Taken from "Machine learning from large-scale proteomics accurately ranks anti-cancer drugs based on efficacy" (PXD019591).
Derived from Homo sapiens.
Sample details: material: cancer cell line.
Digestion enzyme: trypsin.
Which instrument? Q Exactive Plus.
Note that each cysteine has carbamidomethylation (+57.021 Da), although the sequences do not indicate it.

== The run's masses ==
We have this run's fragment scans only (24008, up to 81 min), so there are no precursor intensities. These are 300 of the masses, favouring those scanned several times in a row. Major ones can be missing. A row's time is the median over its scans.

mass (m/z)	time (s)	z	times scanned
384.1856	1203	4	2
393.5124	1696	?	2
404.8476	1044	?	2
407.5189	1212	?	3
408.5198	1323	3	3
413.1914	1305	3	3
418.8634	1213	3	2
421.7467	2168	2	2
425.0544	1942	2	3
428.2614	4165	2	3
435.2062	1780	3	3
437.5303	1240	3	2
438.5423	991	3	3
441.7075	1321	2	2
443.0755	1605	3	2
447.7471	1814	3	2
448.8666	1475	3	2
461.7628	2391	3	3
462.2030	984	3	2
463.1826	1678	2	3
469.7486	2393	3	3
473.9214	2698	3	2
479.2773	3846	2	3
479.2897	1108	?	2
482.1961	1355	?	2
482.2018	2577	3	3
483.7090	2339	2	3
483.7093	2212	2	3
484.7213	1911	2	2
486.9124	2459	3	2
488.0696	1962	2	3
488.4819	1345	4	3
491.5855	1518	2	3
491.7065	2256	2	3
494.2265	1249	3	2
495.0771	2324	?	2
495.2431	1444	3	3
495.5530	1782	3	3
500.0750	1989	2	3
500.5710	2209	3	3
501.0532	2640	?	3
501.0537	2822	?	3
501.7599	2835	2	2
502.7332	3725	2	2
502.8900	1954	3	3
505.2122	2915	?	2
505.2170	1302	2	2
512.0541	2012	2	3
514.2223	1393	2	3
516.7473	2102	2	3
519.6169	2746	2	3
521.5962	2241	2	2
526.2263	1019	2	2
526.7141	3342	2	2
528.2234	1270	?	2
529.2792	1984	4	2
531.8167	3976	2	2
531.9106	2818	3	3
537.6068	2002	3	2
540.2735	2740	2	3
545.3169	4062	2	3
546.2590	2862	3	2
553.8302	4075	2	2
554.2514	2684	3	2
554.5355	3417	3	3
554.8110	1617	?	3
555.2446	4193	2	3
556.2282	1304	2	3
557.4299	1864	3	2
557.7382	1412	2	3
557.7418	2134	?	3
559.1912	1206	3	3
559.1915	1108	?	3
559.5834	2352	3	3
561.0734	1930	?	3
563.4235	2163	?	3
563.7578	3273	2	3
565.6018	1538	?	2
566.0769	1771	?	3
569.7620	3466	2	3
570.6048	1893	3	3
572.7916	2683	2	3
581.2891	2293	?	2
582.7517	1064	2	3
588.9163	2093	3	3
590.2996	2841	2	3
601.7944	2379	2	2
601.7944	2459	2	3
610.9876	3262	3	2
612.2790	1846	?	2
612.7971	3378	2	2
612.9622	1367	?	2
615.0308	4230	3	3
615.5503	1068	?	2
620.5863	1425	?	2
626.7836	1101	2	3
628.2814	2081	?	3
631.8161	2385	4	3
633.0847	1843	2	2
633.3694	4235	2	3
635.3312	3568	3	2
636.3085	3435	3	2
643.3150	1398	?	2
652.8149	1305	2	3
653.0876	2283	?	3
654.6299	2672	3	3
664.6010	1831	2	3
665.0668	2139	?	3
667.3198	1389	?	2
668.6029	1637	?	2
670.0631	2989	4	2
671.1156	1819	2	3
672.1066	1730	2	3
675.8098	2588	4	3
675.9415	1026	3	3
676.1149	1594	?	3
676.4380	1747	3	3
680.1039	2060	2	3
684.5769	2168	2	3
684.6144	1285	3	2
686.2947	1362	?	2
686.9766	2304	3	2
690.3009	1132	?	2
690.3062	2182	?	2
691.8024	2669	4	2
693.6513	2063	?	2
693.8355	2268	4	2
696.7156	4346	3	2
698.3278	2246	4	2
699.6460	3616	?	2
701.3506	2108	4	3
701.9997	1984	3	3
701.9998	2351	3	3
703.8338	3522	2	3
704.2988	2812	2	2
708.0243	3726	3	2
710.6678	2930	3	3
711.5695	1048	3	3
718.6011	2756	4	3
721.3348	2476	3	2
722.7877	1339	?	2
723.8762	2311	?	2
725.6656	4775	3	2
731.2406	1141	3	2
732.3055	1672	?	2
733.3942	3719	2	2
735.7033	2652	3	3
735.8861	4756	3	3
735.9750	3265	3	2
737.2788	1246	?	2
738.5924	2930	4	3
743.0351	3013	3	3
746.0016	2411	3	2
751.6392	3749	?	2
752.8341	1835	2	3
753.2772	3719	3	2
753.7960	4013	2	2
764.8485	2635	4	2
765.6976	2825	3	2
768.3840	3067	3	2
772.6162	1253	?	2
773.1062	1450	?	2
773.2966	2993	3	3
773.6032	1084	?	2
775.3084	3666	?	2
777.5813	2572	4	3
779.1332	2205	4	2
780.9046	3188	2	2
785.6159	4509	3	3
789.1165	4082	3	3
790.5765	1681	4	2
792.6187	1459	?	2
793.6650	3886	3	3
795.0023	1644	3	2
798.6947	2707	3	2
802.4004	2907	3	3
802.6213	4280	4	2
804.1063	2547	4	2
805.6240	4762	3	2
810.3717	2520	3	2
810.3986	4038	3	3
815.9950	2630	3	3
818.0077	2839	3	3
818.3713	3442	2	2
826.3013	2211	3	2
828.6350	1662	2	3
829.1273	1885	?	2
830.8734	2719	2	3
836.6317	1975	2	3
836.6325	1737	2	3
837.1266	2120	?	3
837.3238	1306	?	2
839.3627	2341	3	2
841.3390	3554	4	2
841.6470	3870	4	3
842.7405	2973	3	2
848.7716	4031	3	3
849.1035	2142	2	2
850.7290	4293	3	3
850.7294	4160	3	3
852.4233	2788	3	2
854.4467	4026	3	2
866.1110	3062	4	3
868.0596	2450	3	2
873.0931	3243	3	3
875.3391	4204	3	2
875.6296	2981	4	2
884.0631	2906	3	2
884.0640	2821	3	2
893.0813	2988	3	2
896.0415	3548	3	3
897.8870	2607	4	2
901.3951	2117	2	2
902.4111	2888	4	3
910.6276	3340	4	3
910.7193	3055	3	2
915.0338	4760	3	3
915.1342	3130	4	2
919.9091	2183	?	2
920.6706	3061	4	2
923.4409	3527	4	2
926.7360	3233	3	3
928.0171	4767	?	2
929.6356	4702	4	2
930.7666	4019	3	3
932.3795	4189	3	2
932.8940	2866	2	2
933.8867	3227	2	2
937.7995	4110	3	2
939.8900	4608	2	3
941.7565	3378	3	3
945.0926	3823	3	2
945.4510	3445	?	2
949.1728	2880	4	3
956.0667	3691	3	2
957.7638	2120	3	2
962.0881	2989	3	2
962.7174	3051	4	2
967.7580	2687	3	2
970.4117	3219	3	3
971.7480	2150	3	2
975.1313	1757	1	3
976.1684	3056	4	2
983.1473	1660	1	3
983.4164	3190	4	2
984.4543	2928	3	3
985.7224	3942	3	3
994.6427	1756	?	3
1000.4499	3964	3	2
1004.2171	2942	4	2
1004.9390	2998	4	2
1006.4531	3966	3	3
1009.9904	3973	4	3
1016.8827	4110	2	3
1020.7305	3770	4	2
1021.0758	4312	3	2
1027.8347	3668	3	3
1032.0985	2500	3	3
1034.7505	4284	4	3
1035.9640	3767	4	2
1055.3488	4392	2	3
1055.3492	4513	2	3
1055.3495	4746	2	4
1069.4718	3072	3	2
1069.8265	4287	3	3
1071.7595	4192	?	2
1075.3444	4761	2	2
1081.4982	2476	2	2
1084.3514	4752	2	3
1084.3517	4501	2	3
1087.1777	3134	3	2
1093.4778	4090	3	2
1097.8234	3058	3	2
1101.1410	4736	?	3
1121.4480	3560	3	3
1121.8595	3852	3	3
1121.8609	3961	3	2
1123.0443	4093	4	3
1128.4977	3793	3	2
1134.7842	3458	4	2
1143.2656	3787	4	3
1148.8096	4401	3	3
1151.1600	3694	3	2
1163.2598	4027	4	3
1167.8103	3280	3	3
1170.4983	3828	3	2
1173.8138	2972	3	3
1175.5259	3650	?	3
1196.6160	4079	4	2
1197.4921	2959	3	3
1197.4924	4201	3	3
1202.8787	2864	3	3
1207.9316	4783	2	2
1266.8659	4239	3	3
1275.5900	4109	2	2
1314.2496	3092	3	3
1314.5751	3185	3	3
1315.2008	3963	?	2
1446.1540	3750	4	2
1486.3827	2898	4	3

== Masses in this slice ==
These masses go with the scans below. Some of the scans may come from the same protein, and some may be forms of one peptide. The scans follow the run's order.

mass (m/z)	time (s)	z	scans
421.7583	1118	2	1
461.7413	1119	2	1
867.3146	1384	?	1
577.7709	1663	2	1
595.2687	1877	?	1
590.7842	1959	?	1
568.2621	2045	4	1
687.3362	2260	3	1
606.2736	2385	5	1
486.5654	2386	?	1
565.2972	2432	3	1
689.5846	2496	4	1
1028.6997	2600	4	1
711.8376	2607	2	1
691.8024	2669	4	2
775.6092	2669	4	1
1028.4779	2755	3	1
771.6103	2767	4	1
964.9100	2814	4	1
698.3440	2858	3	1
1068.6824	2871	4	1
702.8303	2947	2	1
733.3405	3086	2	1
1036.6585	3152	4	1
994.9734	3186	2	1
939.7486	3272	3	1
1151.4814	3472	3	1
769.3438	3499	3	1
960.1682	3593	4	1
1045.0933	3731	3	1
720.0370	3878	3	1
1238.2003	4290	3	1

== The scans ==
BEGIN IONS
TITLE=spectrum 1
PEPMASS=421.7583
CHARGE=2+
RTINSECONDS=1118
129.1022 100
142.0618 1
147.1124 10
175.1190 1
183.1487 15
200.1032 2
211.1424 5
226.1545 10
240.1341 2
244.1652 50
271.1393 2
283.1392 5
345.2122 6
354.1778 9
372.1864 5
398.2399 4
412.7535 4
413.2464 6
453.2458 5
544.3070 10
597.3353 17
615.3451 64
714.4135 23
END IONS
Best match: KVAGAATPK, 99%
From: Histone H1.3 (H1-3, P16402)
Annotated peaks:
129.1022	y1-H2O
147.1124	y1
200.1032	int(AGA)
211.1424	b2-NH3
226.1545	y2-H2O
244.1652	y2
271.1393	int(AGAA)
345.2122	y3
398.2399	y4-H2O
412.7535	parent-H2O++
413.2464	parent-NH3++
544.3070	y6
597.3353	y7-H2O
615.3451	y7
714.4135	y8

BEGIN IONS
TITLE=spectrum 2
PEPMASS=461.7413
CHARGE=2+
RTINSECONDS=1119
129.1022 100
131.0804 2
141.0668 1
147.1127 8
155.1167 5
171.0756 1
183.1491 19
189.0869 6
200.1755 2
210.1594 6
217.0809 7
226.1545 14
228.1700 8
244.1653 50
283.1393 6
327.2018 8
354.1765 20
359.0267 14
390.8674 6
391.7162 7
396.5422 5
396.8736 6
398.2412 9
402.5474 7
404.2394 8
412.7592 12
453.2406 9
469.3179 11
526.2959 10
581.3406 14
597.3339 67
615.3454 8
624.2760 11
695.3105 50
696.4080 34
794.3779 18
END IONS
Compared with scan 1, this peptide measures about 79.97 Da heavier. Shared peaks include scan 1's y1 and y2. Moved by the same mass: scan 1's y6 to 624.2760, y7 to 695.3105, y8 to 794.3779.
Best match: KVAGAAT(ph)PK, 99%
From: Histone H1.3 (H1-3, P16402)
Annotated peaks:
129.1022	y1-H2O
147.1127	y1
200.1755	a2
210.1594	b2-H2O
226.1545	y2-H2O
228.1700	b2
244.1653	y2
327.2018	y3-H3PO4
398.2412	y4-H3PO4
526.2959	y6-H3PO4
581.3406	b7-H3PO4
597.3339	y7-H3PO4
624.2760	y6
695.3105	y7
696.4080	y8-H3PO4
794.3779	y8

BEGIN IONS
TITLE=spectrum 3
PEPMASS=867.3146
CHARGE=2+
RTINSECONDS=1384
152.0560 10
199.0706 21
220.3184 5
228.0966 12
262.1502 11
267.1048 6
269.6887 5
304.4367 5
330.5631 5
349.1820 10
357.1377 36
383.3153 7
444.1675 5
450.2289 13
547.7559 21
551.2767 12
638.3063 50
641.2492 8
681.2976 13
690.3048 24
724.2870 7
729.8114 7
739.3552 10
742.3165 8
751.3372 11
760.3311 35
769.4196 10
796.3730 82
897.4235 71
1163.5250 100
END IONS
Best match: TGS(ph)ESS(ph)QTGTSTTSSR, 65%; alternatively T(ph)GSESS(ph)QTGTSTTSSR, 20%; alternatively TGSES(ph)S(ph)QTGTSTTSSR, 10%; alternatively TGS(ph)ES(ph)SQTGTSTTSSR, 5%
The doubt is over which residue is modified.
From: Eukaryotic translation initiation factor 4B (EIF4B, P23588)
Annotated peaks, assuming the first:
228.0966	b3-H3PO4
262.1502	y2
349.1820	y3
357.1377	b4-H3PO4
444.1675	b5-H3PO4
450.2289	y4
547.7559	y11-H3PO4++
551.2767	y5
638.3063	y6
739.3552	y7
796.3730	y8
897.4235	y9

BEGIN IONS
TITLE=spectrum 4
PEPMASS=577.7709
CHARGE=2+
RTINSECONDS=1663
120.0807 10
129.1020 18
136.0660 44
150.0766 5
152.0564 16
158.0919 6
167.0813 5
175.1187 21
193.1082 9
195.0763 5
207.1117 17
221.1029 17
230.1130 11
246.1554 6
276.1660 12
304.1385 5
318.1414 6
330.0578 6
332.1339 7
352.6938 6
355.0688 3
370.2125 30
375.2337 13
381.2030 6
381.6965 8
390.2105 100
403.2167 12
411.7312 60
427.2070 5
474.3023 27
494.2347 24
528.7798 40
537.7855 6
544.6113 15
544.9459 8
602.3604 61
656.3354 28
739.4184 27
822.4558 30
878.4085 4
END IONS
Best match: AYT(ph)HQVVTR, 99%
From: Cyclin-dependent kinase 7 (CDK7, P50613)
Annotated peaks:
158.0919	y1-NH3
175.1187	y1
207.1117	a2
276.1660	y2
318.1414	b3-H3PO4
370.2125	y6++
375.2337	y3
411.7312	y7-H3PO4++
474.3023	y4
528.7798	parent-H3PO4++
602.3604	y5
739.4184	y6
822.4558	y7-H3PO4

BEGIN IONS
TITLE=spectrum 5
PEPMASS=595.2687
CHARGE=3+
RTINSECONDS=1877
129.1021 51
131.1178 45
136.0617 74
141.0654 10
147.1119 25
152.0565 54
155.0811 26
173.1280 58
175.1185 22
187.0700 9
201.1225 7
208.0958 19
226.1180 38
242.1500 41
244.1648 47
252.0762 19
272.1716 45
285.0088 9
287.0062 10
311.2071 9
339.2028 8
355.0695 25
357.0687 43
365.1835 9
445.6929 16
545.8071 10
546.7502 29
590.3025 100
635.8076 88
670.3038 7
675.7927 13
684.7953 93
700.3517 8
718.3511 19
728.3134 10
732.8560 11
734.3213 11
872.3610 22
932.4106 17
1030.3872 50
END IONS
Best match: IQSSPGALSEDKCS(ph)PK, 85%; alternatively IQSSPGALS(ph)EDKCSPK, 5%
The doubt is over which residue is modified.
From: Kinesin-like protein KIF24 (KIF24, Q5T7B8)
Annotated peaks, assuming the first:
129.1021	y1-H2O
147.1119	y1
226.1180	int(PGA)
242.1500	b2
244.1648	y2
339.2028	int(PGAL)
635.8076	y12-H3PO4++
675.7927	y12-H2O++
684.7953	y12++
728.3134	y13++
932.4106	y8-H3PO4
1030.3872	y8

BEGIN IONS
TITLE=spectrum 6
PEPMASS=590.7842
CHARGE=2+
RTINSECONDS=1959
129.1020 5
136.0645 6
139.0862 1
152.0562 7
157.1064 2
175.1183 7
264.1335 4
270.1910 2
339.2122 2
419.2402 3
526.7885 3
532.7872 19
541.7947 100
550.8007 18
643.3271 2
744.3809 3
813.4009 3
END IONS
Best match: RLS(ph)THSPFR, 98%
From: Protein 4.1 (EPB41, P11171)
Annotated peaks:
157.1064	y1-H2O
175.1183	y1
270.1910	b2
339.2122	b3-H3PO4
419.2402	y3
541.7947	parent-H3PO4++
643.3271	y5
744.3809	y6
813.4009	y7-H3PO4

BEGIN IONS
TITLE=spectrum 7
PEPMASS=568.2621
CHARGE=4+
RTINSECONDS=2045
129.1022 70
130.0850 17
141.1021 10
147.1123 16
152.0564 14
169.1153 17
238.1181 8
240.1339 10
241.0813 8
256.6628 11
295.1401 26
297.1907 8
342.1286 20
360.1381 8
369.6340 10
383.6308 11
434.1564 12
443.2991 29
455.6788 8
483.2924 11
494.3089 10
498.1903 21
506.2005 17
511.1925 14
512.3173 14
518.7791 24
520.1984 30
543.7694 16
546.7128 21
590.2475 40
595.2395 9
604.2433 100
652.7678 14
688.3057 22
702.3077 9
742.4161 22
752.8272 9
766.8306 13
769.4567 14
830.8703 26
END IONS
Best match: SETAPAETAT(ph)PAPVEKS(ph)PAKK, 35%; alternatively S(ph)ETAPAETATPAPVEKS(ph)PAKK, 30%; alternatively SET(ph)APAETATPAPVEKS(ph)PAKK, 15%; alternatively SETAPAET(ph)ATPAPVEKS(ph)PAKK, 10%
The doubt is over which residue is modified.
From: Histone H1.5 (H1-5, P16401)
Annotated peaks, assuming the first:
129.1022	y1-H2O
130.0850	y1-NH3
147.1123	y1
240.1339	int(APA)
256.6628	y5-H3PO4++
297.1907	int(PAK)
443.2991	y4
483.2924	y9-H3PO4++
512.3173	y5-H3PO4
543.7694	parent-H3PO4++++
769.4567	y7-H3PO4
830.8703	b16++

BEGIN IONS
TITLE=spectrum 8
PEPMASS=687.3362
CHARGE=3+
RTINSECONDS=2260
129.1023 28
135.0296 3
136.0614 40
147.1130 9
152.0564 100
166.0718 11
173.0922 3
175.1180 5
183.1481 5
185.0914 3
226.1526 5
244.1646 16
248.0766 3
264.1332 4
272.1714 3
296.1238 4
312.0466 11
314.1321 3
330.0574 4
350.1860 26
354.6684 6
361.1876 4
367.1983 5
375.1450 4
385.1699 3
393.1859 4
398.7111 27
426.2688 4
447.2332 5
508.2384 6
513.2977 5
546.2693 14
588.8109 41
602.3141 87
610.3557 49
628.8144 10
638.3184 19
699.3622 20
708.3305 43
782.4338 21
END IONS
Best match: KVSSEAPPPSEAATPSLS(ph)PK, 95%; alternatively KVSSEAPPPSEAATPS(ph)LSPK, 5%
The doubt is over which residue is modified.
From: BAH and coiled-coil domain-containing protein 1 (BAHCC1, Q9P281)
Annotated peaks, assuming the first:
129.1023	y1-H2O
147.1130	y1
173.0922	int(AT)
185.0914	int(PS)
226.1526	y2-H2O
244.1646	y2
296.1238	int(PSE-H2O)
314.1321	int(PSE)
350.1860	b7++
354.6684	y6++
385.1699	int(SEAP)
398.7111	b8++
426.2688	y4-H3PO4
447.2332	b9++
508.2384	int(PPPSE)
513.2977	y5-H3PO4
546.2693	b11-H2O++
602.3141	b6
610.3557	y6-H3PO4
699.3622	b7
708.3305	y6
782.4338	y8-H3PO4

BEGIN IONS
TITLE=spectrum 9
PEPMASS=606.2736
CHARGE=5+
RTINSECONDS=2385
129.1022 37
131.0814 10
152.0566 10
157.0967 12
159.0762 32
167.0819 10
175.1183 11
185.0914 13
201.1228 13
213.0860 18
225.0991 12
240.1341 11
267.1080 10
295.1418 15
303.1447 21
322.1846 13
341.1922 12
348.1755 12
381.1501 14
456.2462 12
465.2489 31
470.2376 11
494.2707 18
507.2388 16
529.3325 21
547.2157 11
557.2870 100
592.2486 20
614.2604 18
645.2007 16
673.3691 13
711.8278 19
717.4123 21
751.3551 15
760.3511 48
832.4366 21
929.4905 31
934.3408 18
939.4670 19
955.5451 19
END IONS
Best match: TGEPSPPHDILHEPPDVVS(ph)DDEKDHGK, 50%; alternatively TGEPS(ph)PPHDILHEPPDVVSDDEKDHGK, 5%
The doubt is over which residue is modified.
From: RalA-binding protein 1 (RALBP1, Q15311), if the peptide is right
Annotated peaks, assuming the first:
129.1022	y1-H2O
131.0814	a2
159.0762	b2
341.1922	y3
348.1755	y6-H2O++
507.2388	b10-H2O++
711.8278	y13-H3PO4++
760.3511	y14-H3PO4++

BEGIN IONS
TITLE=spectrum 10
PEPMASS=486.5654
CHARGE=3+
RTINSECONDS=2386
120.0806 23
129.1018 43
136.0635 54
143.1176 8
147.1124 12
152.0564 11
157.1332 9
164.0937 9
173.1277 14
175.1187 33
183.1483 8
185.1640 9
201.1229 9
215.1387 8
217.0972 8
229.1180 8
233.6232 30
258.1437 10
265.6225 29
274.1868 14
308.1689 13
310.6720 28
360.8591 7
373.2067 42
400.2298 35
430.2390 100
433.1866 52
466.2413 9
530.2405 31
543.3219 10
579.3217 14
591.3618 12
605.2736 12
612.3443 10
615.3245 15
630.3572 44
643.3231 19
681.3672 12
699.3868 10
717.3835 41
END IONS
Best match: M(ox)REPLSSISS(ph)VR, 65%; alternatively M(ox)REPLSSIS(ph)SVR, 30%
The doubt is over which residue is modified.
From: Sphingosine 1-phosphate receptor 4 (S1PR4, O95977)
Annotated peaks, assuming the first:
173.1277	int(LS-CO)
175.1187	y1
201.1229	int(LS)
217.0972	b3++
265.6225	b4++
274.1868	y2
430.2390	y4-H3PO4
433.1866	b3
466.2413	b4-CH4SO
530.2405	b4
543.3219	y5-H3PO4
579.3217	b5-CH4SO
615.3245	a5
630.3572	y6-H3PO4
643.3231	b5
717.3835	y7-H3PO4

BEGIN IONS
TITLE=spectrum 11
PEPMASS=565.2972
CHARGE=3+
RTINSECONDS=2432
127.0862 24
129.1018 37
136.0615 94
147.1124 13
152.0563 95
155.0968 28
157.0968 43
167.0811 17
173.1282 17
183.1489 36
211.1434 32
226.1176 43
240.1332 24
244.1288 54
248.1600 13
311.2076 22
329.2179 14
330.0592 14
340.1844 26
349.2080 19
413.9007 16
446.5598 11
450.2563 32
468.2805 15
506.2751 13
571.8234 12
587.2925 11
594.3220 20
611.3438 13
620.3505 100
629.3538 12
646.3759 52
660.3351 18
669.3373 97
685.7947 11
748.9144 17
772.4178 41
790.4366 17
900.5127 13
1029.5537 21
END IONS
Best match: VGSLPLEKGS(ph)PVTTTK, 99%
From: G protein-regulated inducer of neurite outgrowth 1 (GPRIN1, Q7Z2K8)
Annotated peaks:
129.1018	a2
147.1124	y1
157.0968	b2
183.1489	int(LP-CO)
211.1434	int(LP)
226.1176	b3-H2O
244.1288	b3
248.1600	y2
340.1844	int(PLE)
349.2080	y3
450.2563	y4
468.2805	int(PLEK)
571.8234	y11-H3PO4++
620.3505	y12-H3PO4++
629.3538	y6-NH3
646.3759	y6
660.3351	y12-H2O++
669.3373	y12++
748.9144	y15-H3PO4++
772.4178	y8-H3PO4
900.5127	y9-H3PO4
1029.5537	y10-H3PO4

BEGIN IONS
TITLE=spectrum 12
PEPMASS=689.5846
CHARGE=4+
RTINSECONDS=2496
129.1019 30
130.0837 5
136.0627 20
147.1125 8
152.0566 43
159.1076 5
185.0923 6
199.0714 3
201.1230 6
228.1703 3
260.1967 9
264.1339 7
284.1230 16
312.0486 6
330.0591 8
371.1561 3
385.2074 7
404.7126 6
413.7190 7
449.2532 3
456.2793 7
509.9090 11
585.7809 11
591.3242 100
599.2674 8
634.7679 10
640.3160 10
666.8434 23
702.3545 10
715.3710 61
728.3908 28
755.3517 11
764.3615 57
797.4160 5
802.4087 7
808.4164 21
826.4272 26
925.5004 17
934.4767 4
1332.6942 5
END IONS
Best match: VKVEPADSVESSPPSITHS(ph)PQNELK, 90%
From: Zinc finger protein 800 (ZNF800, Q2TB10)
Annotated peaks:
129.1019	y1-H2O
130.0837	y1-NH3
147.1125	y1
185.0923	int(SP)
201.1230	int(SI)
228.1703	b2
260.1967	y2
284.1230	int(PAD)
371.1561	int(PADS)
404.7126	b8-H2O++
413.7190	b8++
456.2793	b4
509.9090	y13+++
599.2674	int(PADSVE)
666.8434	y12-H3PO4++
715.3710	y13-H3PO4++
728.3908	y6
755.3517	y13-H2O++
764.3615	y13++
797.4160	y7-H3PO4
802.4087	y15-H3PO4++
808.4164	b8-H2O
826.4272	b8
925.5004	b9
934.4767	y8-H3PO4
1332.6942	y12-H3PO4

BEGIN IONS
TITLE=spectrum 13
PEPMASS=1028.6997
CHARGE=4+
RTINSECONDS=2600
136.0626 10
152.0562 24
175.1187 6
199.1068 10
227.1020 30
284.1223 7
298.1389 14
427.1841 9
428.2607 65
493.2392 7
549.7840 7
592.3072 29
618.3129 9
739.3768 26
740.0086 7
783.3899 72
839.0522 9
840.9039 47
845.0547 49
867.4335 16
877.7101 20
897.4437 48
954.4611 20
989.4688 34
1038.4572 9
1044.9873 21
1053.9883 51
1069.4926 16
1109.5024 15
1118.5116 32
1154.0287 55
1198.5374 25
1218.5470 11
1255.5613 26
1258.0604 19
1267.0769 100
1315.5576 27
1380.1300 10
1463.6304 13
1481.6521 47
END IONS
Best match: KGGSYVFQSDEGPEPEAEES(ph)DLDSGSVHSASGRPDGPVR, 99%
From: Chromodomain-helicase-DNA-binding protein 3 (CHD3, Q12873)
Annotated peaks:
175.1187	y1
199.1068	int(PE-CO)
227.1020	int(PE)
284.1223	int(EGP)
298.1389	int(PEA)
427.1841	int(EPEA)
428.2607	y4
493.2392	b5
549.7840	y11++
592.3072	b6
618.3129	y12++
739.3768	b7
783.3899	y16++
840.9039	y17++
867.4335	b8
877.7101	y25+++
897.4437	y18++
954.4611	b9
989.4688	y20-H3PO4++
1038.4572	y20++
1053.9883	y21-H3PO4++
1069.4926	b10
1118.5116	y22-H3PO4++
1154.0287	y23-H3PO4++
1198.5374	b11
1218.5470	y24-H3PO4++
1255.5613	b12
1267.0769	y25-H3PO4++
1380.1300	y27-H3PO4++
1463.6304	b14-H2O
1481.6521	b14

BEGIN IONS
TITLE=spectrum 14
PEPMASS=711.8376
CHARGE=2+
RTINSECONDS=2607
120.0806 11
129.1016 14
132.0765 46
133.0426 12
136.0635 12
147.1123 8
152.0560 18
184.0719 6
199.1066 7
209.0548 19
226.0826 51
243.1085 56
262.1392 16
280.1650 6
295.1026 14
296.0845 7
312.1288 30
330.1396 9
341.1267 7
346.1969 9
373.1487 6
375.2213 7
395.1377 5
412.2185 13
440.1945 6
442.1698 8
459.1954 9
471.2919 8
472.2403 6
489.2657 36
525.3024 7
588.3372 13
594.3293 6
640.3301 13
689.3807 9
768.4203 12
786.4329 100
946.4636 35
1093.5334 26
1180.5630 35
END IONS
Best match: NQSFCPTVNLDK, 99%
From: Large ribosomal subunit protein uL15 (RPL27A, P46776)
Annotated peaks:
120.0806	imm(F)
129.1016	y1-H2O
133.0426	imm(C(cam))
147.1123	y1
199.1066	int(PT)
226.0826	b2-NH3
243.1085	b2
262.1392	y2
312.1288	b3-H2O
330.1396	b3
375.2213	y3
395.1377	int(SFC)
412.2185	int(PTVN)
459.1954	b4-H2O
472.2403	y4-NH3
489.2657	y4
525.3024	int(PTVNL)
588.3372	y5
640.3301	int(PTVNLD)
689.3807	y6
768.4203	y7-H2O
786.4329	y7
946.4636	y8
1093.5334	y9
1180.5630	y10

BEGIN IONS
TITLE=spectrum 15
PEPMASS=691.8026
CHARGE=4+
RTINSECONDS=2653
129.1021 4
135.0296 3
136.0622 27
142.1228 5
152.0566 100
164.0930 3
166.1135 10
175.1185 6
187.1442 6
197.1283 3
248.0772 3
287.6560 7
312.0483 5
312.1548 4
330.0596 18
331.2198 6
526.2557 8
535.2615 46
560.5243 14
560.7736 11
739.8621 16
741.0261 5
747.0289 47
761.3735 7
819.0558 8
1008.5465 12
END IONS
Best match: LT(ph)DPHRAPSDTGSLS(ph)PPWDQDRR, 40%; alternatively LTDPHRAPS(ph)DTGSLS(ph)PPWDQDRR, 15%; alternatively LTDPHRAPSDTGS(ph)LS(ph)PPWDQDRR, 10%; alternatively LT(ph)DPHRAPSDTGS(ph)LSPPWDQDRR, 5%
The doubt is over which residue is modified.
From: Melanoma inhibitory activity protein 2 (MIA2, Q96PC5), if the peptide is right
Annotated peaks, assuming the first:
166.1135	y2++
175.1185	y1
197.1283	b2-H3PO4
287.6560	y4++
312.1548	b3-H3PO4
331.2198	y2
526.2557	y8-H2O++
535.2615	y8++

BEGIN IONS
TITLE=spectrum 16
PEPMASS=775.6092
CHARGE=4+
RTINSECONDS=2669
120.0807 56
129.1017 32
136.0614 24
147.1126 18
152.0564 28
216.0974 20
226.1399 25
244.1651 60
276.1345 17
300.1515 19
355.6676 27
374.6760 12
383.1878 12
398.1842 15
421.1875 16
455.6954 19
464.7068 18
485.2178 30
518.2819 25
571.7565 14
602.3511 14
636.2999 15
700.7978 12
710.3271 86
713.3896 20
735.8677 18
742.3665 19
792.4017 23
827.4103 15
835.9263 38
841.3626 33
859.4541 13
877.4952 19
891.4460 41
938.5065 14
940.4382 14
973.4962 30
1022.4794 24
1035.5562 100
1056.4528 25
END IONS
Best match: M(ox)IHSPQMSQFQSLTHQS(ph)PPQQNVQPK, 65%; alternatively M(ox)IHSPQMSQFQSLT(ph)HQSPPQQNVQPK, 15%; alternatively M(ox)IHSPQMSQFQS(ph)LTHQSPPQQNVQPK, 15%
The doubt is over which residue is modified.
From: Bromodomain-containing protein 4 (BRD4, O60885)
Annotated peaks, assuming the first:
120.0807	imm(F)
129.1017	y1-H2O
147.1126	y1
216.0974	int(SQ)
244.1651	y2
276.1345	int(QF)
355.6676	b6++
398.1842	b3
421.1875	b7++
455.6954	b8-H2O++
464.7068	b8++
485.2178	b4
518.2819	y9++
710.3271	b6
713.3896	y6
735.8677	y13-H3PO4++
835.9263	y15-H3PO4++
841.3626	b7
938.5065	y8
940.4382	b16-H2O++
973.4962	y17-H3PO4++
1022.4794	y17++
1035.5562	y9
1056.4528	b9

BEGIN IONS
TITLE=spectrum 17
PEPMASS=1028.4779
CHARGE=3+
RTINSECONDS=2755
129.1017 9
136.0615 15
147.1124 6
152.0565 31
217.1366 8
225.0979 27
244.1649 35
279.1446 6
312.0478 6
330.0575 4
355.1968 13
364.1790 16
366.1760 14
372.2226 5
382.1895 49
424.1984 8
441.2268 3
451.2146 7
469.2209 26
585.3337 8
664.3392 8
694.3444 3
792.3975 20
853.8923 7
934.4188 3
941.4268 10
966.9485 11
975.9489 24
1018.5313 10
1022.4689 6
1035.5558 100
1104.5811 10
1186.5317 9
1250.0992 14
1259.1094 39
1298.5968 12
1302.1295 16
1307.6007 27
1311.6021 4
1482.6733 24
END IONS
Best match: MIHSPQMSQFQSLTHQS(ph)PPQQNVQPK, 85%
From: Bromodomain-containing protein 4 (BRD4, O60885)
Annotated peaks:
129.1017	y1-H2O
147.1124	y1
217.1366	a2
225.0979	int(HS)
244.1649	y2
355.1968	y3-NH3
364.1790	b3-H2O
372.2226	y3
382.1895	b3
441.2268	a4
451.2146	b4-H2O
469.2209	b4
585.3337	y5
664.3392	int(PPQQNV)
975.9489	b17-H3PO4++
1018.5313	y9-NH3
1035.5558	y9
1104.5811	y10-H3PO4
1186.5317	y20-H2O++
1259.1094	y22-H3PO4++

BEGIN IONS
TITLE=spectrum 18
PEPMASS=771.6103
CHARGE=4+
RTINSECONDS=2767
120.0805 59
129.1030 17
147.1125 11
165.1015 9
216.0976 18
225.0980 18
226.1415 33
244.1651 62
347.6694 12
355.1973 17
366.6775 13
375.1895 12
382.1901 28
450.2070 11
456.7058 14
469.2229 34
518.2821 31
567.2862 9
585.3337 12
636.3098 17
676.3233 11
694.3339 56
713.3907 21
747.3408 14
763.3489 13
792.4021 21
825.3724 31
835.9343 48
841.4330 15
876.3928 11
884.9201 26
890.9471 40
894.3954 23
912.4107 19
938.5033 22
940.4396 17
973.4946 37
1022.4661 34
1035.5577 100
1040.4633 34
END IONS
The same neutral mass as scan 17, at another charge and at about the same time. Shared peaks include that scan's b3, b4, y1, y2, y5 and y9.
Best match: MIHSPQMSQFQSLTHQS(ph)PPQQNVQPK, 80%; alternatively MIHSPQMSQFQSLT(ph)HQSPPQQNVQPK, 10%; alternatively MIHSPQMSQFQS(ph)LTHQSPPQQNVQPK, 10%
The doubt is over which residue is modified.
From: Bromodomain-containing protein 4 (BRD4, O60885)
Annotated peaks, assuming the first:
120.0805	imm(F)
129.1030	y1-H2O
147.1125	y1
216.0976	int(SQ)
225.0980	int(HS)
244.1651	y2
347.6694	b6++
355.1973	y3-NH3
382.1901	b3
450.2070	int(HSPQ)
456.7058	b8++
469.2229	b4
518.2821	y9++
567.2862	int(PQQNV)
585.3337	y5
676.3233	b6-H2O
694.3339	b6
713.3907	y6
825.3724	b7
835.9343	y15-H3PO4++
884.9201	y15++
894.3954	b8-H2O
912.4107	b8
938.5033	y8
940.4396	y16-NH3++
973.4946	y17-H3PO4++
1035.5577	y9
1040.4633	b9

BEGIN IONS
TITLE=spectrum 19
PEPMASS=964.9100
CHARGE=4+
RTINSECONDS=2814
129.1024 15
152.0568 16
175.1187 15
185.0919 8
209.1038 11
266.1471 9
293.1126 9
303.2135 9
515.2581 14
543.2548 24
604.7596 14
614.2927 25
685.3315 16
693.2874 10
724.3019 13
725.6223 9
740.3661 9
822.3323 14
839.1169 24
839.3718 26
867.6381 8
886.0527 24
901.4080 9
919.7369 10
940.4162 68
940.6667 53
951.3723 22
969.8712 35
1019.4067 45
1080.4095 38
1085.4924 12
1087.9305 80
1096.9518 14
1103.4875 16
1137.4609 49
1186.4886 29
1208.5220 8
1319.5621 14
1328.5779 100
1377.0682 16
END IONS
Best match: YELHAATDTTPSVVVHVCES(ph)DQEKEEEEEMER, 99%
From: Calcipressin-1 (RCAN1, P53805)
Annotated peaks:
175.1187	y1
185.0919	int(PS)
209.1038	int(HA)
293.1126	b2
515.2581	a4
543.2548	b4
604.7596	y9++
614.2927	b5
685.3315	b6
693.2874	y5
724.3019	y11-H2O++
822.3323	y6
901.4080	b8
940.4162	parent-H3PO4++++
940.6667	parent-H3PO4++++ M+1
951.3723	y7
969.8712	y15-H3PO4++
1019.4067	y16-H3PO4++
1080.4095	y8
1085.4924	b10-H2O
1087.9305	y17-H3PO4++
1103.4875	b10
1137.4609	y18-H3PO4++
1208.5220	y9
1328.5779	y22-H3PO4++

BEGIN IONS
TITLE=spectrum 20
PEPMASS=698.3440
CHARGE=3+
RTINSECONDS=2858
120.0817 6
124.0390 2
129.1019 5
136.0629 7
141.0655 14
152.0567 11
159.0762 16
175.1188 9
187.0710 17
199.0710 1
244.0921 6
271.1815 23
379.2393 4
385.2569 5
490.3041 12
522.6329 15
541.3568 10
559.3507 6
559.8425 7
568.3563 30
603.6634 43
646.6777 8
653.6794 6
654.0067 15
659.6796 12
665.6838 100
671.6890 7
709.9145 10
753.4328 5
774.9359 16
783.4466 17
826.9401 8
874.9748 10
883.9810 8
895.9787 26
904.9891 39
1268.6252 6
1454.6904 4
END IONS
Best match: GEGGEFS(ph)VDRPIIDRPIR, 99%
From: SERPINE1 mRNA-binding protein 1 (SERBP1, Q8NC51)
Annotated peaks:
120.0817	imm(F)
159.0762	a2
175.1188	y1
187.0710	b2
244.0921	b3
271.1815	y4++
385.2569	y3
490.3041	y8++
541.3568	y4
559.3507	y9-H2O++
559.8425	y9-NH3++
568.3563	y9++
665.6838	parent-H3PO4+++
709.9145	y12-H3PO4++
783.4466	y13-H3PO4++
904.9891	y16-H3PO4++
1454.6904	b14-H3PO4

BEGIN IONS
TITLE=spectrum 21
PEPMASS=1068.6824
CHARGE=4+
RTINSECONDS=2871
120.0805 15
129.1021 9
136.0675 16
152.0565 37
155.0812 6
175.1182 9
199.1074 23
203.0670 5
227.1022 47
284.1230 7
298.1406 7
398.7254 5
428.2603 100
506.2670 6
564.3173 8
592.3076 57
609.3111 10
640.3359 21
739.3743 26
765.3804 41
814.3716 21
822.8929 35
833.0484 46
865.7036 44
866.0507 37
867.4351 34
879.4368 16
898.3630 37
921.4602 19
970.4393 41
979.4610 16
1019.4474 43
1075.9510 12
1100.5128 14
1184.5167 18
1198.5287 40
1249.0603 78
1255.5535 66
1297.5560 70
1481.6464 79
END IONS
Best match: KGGSYVFQSDEGPEPEAEES(ph)DLDSGSVHS(ph)AS(ph)GRPDGPVR, 20%; alternatively KGGSYVFQSDEGPEPEAEES(ph)DLDS(ph)GSVHS(ph)ASGRPDGPVR, 15%; alternatively KGGSYVFQSDEGPEPEAEES(ph)DLDSGS(ph)VHS(ph)ASGRPDGPVR, 15%; alternatively KGGSYVFQSDEGPEPEAEES(ph)DLDS(ph)GS(ph)VHSASGRPDGPVR, 15%
The doubt is over which residue is modified.
From: Chromodomain-helicase-DNA-binding protein 3 (CHD3, Q12873), if the peptide is right
Annotated peaks, assuming the first:
120.0805	imm(F)
155.0812	int(GP)
175.1182	y1
199.1074	int(PE-CO)
203.0670	int(SD)
227.1022	int(PE)
284.1230	int(EGP)
298.1406	int(PEA)
398.7254	y7++
428.2603	y4
592.3076	b6
640.3359	y6
739.3743	b7
814.3716	y16-H3PO4++
867.4351	b8
1198.5287	b11
1255.5535	b12
1481.6464	b14

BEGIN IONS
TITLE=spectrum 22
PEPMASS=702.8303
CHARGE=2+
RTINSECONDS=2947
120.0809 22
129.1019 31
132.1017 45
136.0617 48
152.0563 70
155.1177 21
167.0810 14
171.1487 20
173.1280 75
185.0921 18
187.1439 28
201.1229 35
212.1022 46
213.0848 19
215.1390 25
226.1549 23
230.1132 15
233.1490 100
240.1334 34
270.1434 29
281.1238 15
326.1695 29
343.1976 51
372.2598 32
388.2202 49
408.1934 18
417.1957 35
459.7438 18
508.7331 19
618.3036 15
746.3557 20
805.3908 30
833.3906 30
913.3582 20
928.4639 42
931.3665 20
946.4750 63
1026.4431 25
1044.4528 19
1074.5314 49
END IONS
Best match: SLS(ph)PNHNTLQTL, 98%
From: E3 ubiquitin-protein ligase MYCBP2 (MYCBP2, O75592)
Annotated peaks:
132.1017	y1
173.1280	a2
201.1229	b2
212.1022	int(PN)
215.1390	y2-H2O
230.1132	int(QT)
233.1490	y2
270.1434	b3-H3PO4
343.1976	y3-H2O
417.1957	b8-H3PO4++
618.3036	b6-H3PO4
833.3906	b8-H3PO4
913.3582	b8-H2O
931.3665	b8
946.4750	b9-H3PO4
1026.4431	b9-H2O
1044.4528	b9
1074.5314	b10-H3PO4

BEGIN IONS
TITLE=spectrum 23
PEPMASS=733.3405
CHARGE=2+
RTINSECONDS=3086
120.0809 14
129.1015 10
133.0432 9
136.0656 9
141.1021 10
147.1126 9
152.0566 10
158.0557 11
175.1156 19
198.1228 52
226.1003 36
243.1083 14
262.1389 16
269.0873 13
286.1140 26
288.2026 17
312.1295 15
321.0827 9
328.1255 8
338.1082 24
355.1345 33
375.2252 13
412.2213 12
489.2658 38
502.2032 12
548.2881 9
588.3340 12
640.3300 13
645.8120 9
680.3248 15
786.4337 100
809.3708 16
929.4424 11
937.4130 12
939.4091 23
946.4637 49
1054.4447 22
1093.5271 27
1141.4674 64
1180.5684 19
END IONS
Against scan 14, the neutral mass is about 43.01 Da heavier. Shared peaks include that scan's y2, y3, y4, y5, y7, y8, y9 and y10. Shifted by that mass: scan 14's b2 to 286.1140.
Best match: (carb)-NQSFCPTVNLDK, 90%
From: Large ribosomal subunit protein uL15 (RPL27A, P46776)
Annotated peaks:
120.0809	imm(F)
129.1015	y1-H2O
133.0432	imm(C(cam))
147.1126	y1
158.0557	b1
262.1389	y2
269.0873	b2-NH3
286.1140	b2
355.1345	b3-H2O
375.2252	y3
412.2213	int(PTVN)
489.2658	y4
502.2032	b4-H2O
588.3340	y5
640.3300	int(PTVNLD)
645.8120	y11-H2O++
786.4337	y7
929.4424	y8-NH3
946.4637	y8
1093.5271	y9
1180.5684	y10

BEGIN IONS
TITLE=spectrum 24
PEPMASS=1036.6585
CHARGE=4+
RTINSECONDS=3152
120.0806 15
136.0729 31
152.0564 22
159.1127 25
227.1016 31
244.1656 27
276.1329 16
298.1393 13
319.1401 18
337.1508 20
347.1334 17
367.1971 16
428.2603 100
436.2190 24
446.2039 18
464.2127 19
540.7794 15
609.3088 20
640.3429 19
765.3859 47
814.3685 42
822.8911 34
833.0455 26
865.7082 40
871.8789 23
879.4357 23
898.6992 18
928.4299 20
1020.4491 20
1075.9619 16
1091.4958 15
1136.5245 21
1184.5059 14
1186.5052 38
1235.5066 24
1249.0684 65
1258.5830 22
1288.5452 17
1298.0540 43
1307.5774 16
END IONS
Best match: GGSYVFQS(ph)DEGPEPEAEESDLDS(ph)GSVHS(ph)ASGRPDGPVR, 10%; alternatively GGSYVFQS(ph)DEGPEPEAEESDLDS(ph)GSVHSAS(ph)GRPDGPVR, 10%; alternatively GGSYVFQS(ph)DEGPEPEAEESDLDSGS(ph)VHS(ph)ASGRPDGPVR, 5%; alternatively GGSYVFQS(ph)DEGPEPEAEESDLDSGS(ph)VHSAS(ph)GRPDGPVR, 5%
The doubt is over which residue is modified.
From: Chromodomain-helicase-DNA-binding protein 3 (CHD3, Q12873), if the peptide is right
Annotated peaks, assuming the first:
120.0806	imm(F)
136.0729	imm(Y)
298.1393	int(PEA)
347.1334	b4-H2O
428.2603	y4
436.2190	a5
446.2039	b5-H2O
464.2127	b5
540.7794	y11-H3PO4++
609.3088	y12-H3PO4++
640.3429	y6
814.3685	y16-H3PO4++
871.8789	y17-H3PO4++
928.4299	y18-H3PO4++

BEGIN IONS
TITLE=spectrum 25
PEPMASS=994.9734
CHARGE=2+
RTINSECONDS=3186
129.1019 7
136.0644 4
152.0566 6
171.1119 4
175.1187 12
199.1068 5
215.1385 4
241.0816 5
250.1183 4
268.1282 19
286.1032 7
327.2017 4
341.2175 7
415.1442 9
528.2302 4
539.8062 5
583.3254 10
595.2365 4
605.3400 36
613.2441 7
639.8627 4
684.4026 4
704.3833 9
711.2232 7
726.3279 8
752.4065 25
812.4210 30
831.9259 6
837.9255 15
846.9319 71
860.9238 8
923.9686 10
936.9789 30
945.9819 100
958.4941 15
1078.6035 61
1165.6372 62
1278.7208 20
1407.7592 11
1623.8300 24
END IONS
Best match: TPS(ph)SEEISPTKFPGLYR, 98%
From: RalA-binding protein 1 (RALBP1, Q15311)
Annotated peaks:
171.1119	a2
175.1187	y1
199.1068	b2
268.1282	b3-H3PO4
327.2017	int(PTK)
539.8062	y9++
583.3254	y10++
605.3400	y5
613.2441	b6-H3PO4
639.8627	y11++
704.3833	y12++
711.2232	b6
726.3279	b7-H3PO4
752.4065	y6
812.4210	y14++
846.9319	y15-H3PO4++
945.9819	parent-H3PO4++
1078.6035	y9
1165.6372	y10
1278.7208	y11
1407.7592	y12
1623.8300	y14

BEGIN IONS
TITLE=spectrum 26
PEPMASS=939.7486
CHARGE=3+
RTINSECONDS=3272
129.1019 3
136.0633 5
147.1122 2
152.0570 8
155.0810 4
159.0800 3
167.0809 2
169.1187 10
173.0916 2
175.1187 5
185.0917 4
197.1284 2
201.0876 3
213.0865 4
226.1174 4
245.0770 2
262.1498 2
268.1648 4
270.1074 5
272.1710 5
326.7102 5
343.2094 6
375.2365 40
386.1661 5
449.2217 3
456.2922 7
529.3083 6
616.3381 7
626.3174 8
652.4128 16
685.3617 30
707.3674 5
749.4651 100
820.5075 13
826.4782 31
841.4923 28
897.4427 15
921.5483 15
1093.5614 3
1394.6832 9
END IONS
Best match: GTEAPAVVT(ph)EEEDDDEETAPPVIAPR, 85%; alternatively GT(ph)EAPAVVTEEEDDDEETAPPVIAPR, 5%
The doubt is over which residue is modified.
From: Serine/threonine-protein kinase PAK 2 (PAK2, Q13177)
Annotated peaks, assuming the first:
155.0810	int(TA-H2O)
173.0916	int(TA)
175.1187	y1
197.1284	int(PV)
201.0876	int(EA)
245.0770	int(ED)
268.1648	int(PAV)
270.1074	b3-H2O
272.1710	y2
326.7102	y6++
343.2094	y3
375.2365	y7++
456.2922	y4
626.3174	b7
652.4128	y6
707.3674	b8-H2O
749.4651	y7
820.5075	y8
921.5483	y9

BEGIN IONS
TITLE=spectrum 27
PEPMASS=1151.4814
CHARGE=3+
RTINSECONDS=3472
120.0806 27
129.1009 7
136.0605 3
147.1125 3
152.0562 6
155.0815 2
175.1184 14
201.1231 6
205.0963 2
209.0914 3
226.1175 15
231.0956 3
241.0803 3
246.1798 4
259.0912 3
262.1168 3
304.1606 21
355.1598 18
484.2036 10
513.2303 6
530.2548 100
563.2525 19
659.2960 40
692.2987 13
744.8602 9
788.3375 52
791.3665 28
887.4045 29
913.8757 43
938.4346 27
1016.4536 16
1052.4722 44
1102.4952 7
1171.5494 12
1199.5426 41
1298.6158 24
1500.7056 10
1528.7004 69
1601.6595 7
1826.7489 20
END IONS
Best match: RYQDEVFGGFVTEPQEES(ph)EEEVEEPEER, 99%
From: Ras GTPase-activating protein-binding protein 1 (G3BP1, Q13283)
Annotated peaks:
120.0806	imm(F)
175.1184	y1
201.1231	int(VT)
205.0963	int(FG)
226.1175	int(PQ)
231.0956	int(TE)
241.0803	int(EE-H2O)
259.0912	int(EE)
262.1168	int(FGG)
304.1606	y2
355.1598	int(EPQ)
484.2036	int(EPQE)
513.2303	y4-NH3
530.2548	y4
563.2525	b4
659.2960	y5
692.2987	b5
788.3375	y6
791.3665	b6
887.4045	y7
913.8757	y15-H3PO4++
938.4346	b7
1016.4536	y8
1052.4722	b9
1171.5494	a10
1199.5426	b10
1298.6158	b11
1500.7056	a13
1528.7004	b13
1826.7489	y15-H3PO4

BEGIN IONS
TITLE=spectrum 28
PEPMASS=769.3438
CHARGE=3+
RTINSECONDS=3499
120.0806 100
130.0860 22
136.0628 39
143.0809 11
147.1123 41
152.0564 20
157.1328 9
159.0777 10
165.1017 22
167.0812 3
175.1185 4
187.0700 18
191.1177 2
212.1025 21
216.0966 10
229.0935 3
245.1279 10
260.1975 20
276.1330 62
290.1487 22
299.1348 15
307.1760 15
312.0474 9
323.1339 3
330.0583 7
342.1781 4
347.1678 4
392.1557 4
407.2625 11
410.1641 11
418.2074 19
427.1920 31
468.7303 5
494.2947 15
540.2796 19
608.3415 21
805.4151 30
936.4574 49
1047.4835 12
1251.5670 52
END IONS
Best match: AAFQPNSQIGEEMS(ph)QNSFIK, 95%
From: Apoptotic chromatin condensation inducer in the nucleus (ACIN1, Q9UKV3)
Annotated peaks:
120.0806	imm(F)
130.0860	y1-NH3
143.0809	b2
147.1123	y1
159.0777	int(GE-CO)
187.0700	int(GE)
212.1025	int(PN)
216.0966	int(SQ)
260.1975	y2
276.1330	int(FQ)
290.1487	b3
299.1348	int(PNS)
347.1678	int(AFQ)
407.2625	y3
418.2074	b4
427.1920	int(QPNS)
468.7303	y8-H3PO4++
494.2947	y4
540.2796	int(PNSQI)
608.3415	y5
805.4151	y7-H3PO4
936.4574	y8-H3PO4
1251.5670	y11-H3PO4

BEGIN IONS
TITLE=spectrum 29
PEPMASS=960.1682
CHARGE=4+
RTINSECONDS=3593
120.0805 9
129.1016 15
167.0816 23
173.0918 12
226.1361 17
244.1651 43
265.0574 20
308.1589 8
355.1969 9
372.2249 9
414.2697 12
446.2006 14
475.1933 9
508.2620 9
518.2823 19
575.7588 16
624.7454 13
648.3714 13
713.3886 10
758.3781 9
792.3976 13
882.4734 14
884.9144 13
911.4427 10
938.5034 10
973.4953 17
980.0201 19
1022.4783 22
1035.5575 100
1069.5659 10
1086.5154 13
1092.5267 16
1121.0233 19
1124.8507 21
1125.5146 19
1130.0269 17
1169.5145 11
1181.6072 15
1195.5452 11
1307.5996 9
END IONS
Relative to scan 17, the neutral mass is about 754.23 Da heavier. Shared peaks include that scan's y2, y3 and y9.
Best match: EAPS(ph)PLMIHS(ph)PQMSQFQSLTHQS(ph)PPQQNVQPK, 55%; alternatively EAPS(ph)PLMIHS(ph)PQMSQFQS(ph)LTHQSPPQQNVQPK, 15%; alternatively EAPS(ph)PLMIHS(ph)PQMSQFQSLT(ph)HQSPPQQNVQPK, 5%
The doubt is over which residue is modified.
From: Bromodomain-containing protein 4 (BRD4, O60885), if the peptide is right
Annotated peaks, assuming the first:
120.0805	imm(F)
129.1016	y1-H2O
173.0918	a2
244.1651	y2
265.0574	int(PS(ph))
355.1969	y3-NH3
372.2249	y3
475.1933	int(PS(ph)PL)
518.2823	y9++
713.3886	y6
884.9144	y15++
938.5034	y8
973.4953	y17-H3PO4++
1022.4783	y17++
1035.5575	y9
1086.5154	y18++
1121.0233	y19-H2O++
1130.0269	y19++
1195.5452	y20++

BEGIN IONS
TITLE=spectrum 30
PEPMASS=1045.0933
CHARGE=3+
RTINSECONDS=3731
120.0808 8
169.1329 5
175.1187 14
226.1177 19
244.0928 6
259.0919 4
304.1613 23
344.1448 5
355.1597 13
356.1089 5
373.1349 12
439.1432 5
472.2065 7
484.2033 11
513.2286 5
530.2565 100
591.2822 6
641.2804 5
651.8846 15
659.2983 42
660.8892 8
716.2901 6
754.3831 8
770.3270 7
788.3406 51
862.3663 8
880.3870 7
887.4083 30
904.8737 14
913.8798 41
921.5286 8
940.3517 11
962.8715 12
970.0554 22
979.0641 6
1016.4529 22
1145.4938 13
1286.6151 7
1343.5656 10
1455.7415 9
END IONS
Against scan 27, this peptide measures about 319.16 Da lighter. Recurring here: scan 27's y1, y2, y4, y5, y6, y7 and y8. Shifted by that mass: that scan's b4 to 244.0928 (b2 here), b5 to 373.1349 (b3 here), b6 to 472.2065 (b4 here), b10 to 880.3870 (b8 here).
Best match: QDEVFGGFVTEPQEES(ph)EEEVEEPEER, 99%
From: Ras GTPase-activating protein-binding protein 1 (G3BP1, Q13283)
Annotated peaks:
120.0808	imm(F)
175.1187	y1
226.1177	int(PQ)
244.0928	b2
259.0919	int(EE)
304.1613	y2
344.1448	int(DEV)
355.1597	int(EPQ)
356.1089	b3-NH3
373.1349	b3
472.2065	b4
484.2033	int(EPQE)
513.2286	y4-NH3
530.2565	y4
659.2983	y5
716.2901	b7-NH3
770.3270	y6-H2O
788.3406	y6
862.3663	b8-H2O
880.3870	b8
887.4083	y7
913.8798	y15-H3PO4++
962.8715	y15++
1016.4529	y8
1145.4938	y9
1343.5656	y11-H3PO4

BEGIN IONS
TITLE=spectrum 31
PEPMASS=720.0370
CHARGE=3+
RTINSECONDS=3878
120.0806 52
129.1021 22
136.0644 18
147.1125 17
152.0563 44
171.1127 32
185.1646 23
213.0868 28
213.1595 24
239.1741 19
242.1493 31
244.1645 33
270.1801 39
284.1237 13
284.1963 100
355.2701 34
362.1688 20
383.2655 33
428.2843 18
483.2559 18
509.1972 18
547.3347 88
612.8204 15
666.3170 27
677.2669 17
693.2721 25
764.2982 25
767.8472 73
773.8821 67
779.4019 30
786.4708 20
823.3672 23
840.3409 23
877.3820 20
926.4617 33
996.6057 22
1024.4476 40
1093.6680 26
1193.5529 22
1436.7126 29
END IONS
Best match: LGLVLQPDAGGLFLSHES(ph)PK, 98%
From: Zinc finger protein 40 (HIVEP1, P15822)
Annotated peaks:
120.0806	imm(F)
129.1021	y1-H2O
147.1125	y1
171.1127	b2
185.1646	int(LV-CO)
213.0868	int(PD)
213.1595	int(LV)
242.1493	int(LQ)
244.1645	y2
270.1801	int(GLV)
284.1237	int(PDA)
284.1963	b3
355.2701	a4
383.2655	b4
612.8204	y12-H3PO4++
666.3170	y6-H3PO4
677.2669	y5
764.2982	y6
767.8472	y14++
779.4019	y7-H3PO4
823.3672	y15-NH3++
877.3820	y7
926.4617	y8-H3PO4
1024.4476	y8
1436.7126	y14-H3PO4

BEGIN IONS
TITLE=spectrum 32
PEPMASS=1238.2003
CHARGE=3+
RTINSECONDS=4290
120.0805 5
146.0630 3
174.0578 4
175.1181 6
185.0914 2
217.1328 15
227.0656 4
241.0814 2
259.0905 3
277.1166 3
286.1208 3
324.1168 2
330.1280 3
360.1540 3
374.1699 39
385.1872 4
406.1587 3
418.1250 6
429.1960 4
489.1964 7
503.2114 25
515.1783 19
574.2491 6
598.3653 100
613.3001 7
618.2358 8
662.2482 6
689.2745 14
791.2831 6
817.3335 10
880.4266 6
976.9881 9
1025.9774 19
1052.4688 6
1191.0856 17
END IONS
Best match: (ac)-MEDPFEEADQPTTEPGMVLDSVEAGDTT(ph)PPTKR, 75%; alternatively (ac)-MEDPFEEADQPTTEPGMVLDSVEAGDT(ph)TPPTKR, 15%
The doubt is over which residue is modified.
From: Phosphatase and actin regulator 4 (PHACTR4, Q8IZ21)
Annotated peaks, assuming the first:
120.0805	imm(F)
146.0630	a1
174.0578	b1
175.1181	y1
241.0814	int(EE-H2O)
259.0905	int(EE)
277.1166	int(FE)
286.1208	int(PGM)
330.1280	int(EEA)
360.1540	int(DPF)
374.1699	int(PFE)
385.1872	int(PGMV)
406.1587	int(FEE)
418.1250	b3
429.1960	int(PTTE)
489.1964	int(EDPF)
503.2114	int(PFEE)
515.1783	b4
574.2491	int(PFEEA)
598.3653	y5
613.3001	int(PGMVLD)
662.2482	b5
689.2745	int(PFEEAD)
791.2831	b6
880.4266	y7
976.9881	y19-H3PO4++
1025.9774	y19++
1052.4688	y9
1191.0856	y23-H3PO4++

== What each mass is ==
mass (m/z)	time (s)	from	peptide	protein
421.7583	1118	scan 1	KVAGAATPK	H1-3
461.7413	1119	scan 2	KVAGAAT(ph)PK	H1-3
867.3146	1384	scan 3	TGS(ph)ESS(ph)QTGTSTTSSR (site uncertain)	EIF4B
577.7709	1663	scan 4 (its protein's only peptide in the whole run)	AYT(ph)HQVVTR	CDK7 (rests on one peptide)
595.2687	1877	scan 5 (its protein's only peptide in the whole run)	IQSSPGALSEDKCS(ph)PK (site uncertain)	KIF24 (rests on one peptide)
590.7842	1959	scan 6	RLS(ph)THSPFR	EPB41
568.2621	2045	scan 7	SETAPAETAT(ph)PAPVEKS(ph)PAKK (site uncertain)	H1-5
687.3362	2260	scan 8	KVSSEAPPPSEAATPSLS(ph)PK (site uncertain)	BAHCC1
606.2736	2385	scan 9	TGEPSPPHDILHEPPDVVS(ph)DDEKDHGK (uncertain)	RALBP1, if the peptide is right
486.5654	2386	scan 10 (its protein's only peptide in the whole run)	M(ox)REPLSSISS(ph)VR (site uncertain)	S1PR4 (rests on one peptide)
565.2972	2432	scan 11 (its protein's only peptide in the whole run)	VGSLPLEKGS(ph)PVTTTK	GPRIN1 (rests on one peptide)
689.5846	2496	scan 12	VKVEPADSVESSPPSITHS(ph)PQNELK	ZNF800
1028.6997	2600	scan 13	KGGSYVFQSDEGPEPEAEES(ph)DLDSGSVHSASGRPDGPVR	CHD3
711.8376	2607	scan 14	NQSFCPTVNLDK	RPL27A
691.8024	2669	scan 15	LT(ph)DPHRAPSDTGSLS(ph)PPWDQDRR (only a guess)	MIA2, if the peptide is right
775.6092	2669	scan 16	M(ox)IHSPQMSQFQSLTHQS(ph)PPQQNVQPK (site uncertain)	BRD4
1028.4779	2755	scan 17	MIHSPQMSQFQSLTHQS(ph)PPQQNVQPK	BRD4
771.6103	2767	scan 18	MIHSPQMSQFQSLTHQS(ph)PPQQNVQPK (site uncertain)	BRD4
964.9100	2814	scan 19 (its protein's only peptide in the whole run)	YELHAATDTTPSVVVHVCES(ph)DQEKEEEEEMER	RCAN1 (rests on one peptide)
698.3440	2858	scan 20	GEGGEFS(ph)VDRPIIDRPIR	SERBP1
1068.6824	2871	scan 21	KGGSYVFQSDEGPEPEAEES(ph)DLDSGSVHS(ph)AS(ph)GRPDGPVR (only a guess)	CHD3, if the peptide is right
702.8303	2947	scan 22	SLS(ph)PNHNTLQTL	MYCBP2
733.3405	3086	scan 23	(carb)-NQSFCPTVNLDK	RPL27A
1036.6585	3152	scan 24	GGSYVFQS(ph)DEGPEPEAEESDLDS(ph)GSVHS(ph)ASGRPDGPVR (only a guess)	CHD3, if the peptide is right
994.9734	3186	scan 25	TPS(ph)SEEISPTKFPGLYR	RALBP1
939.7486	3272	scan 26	GTEAPAVVT(ph)EEEDDDEETAPPVIAPR (site uncertain)	PAK2
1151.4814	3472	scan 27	RYQDEVFGGFVTEPQEES(ph)EEEVEEPEER	G3BP1
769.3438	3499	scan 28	AAFQPNSQIGEEMS(ph)QNSFIK	ACIN1
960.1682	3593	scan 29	EAPS(ph)PLMIHS(ph)PQMSQFQSLTHQS(ph)PPQQNVQPK (uncertain)	BRD4, if the peptide is right
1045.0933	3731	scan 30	QDEVFGGFVTEPQEES(ph)EEEVEEPEER	G3BP1
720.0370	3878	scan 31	LGLVLQPDAGGLFLSHES(ph)PK	HIVEP1
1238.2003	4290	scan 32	(ac)-MEDPFEEADQPTTEPGMVLDSVEAGDTT(ph)PPTKR (site uncertain)	PHACTR4

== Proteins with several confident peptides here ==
- Scans 27 and 30: 2 peptides of Ras GTPase-activating protein-binding protein 1 (G3BP1, Q13283). These scans cover residues 132-159 of its 466 residues.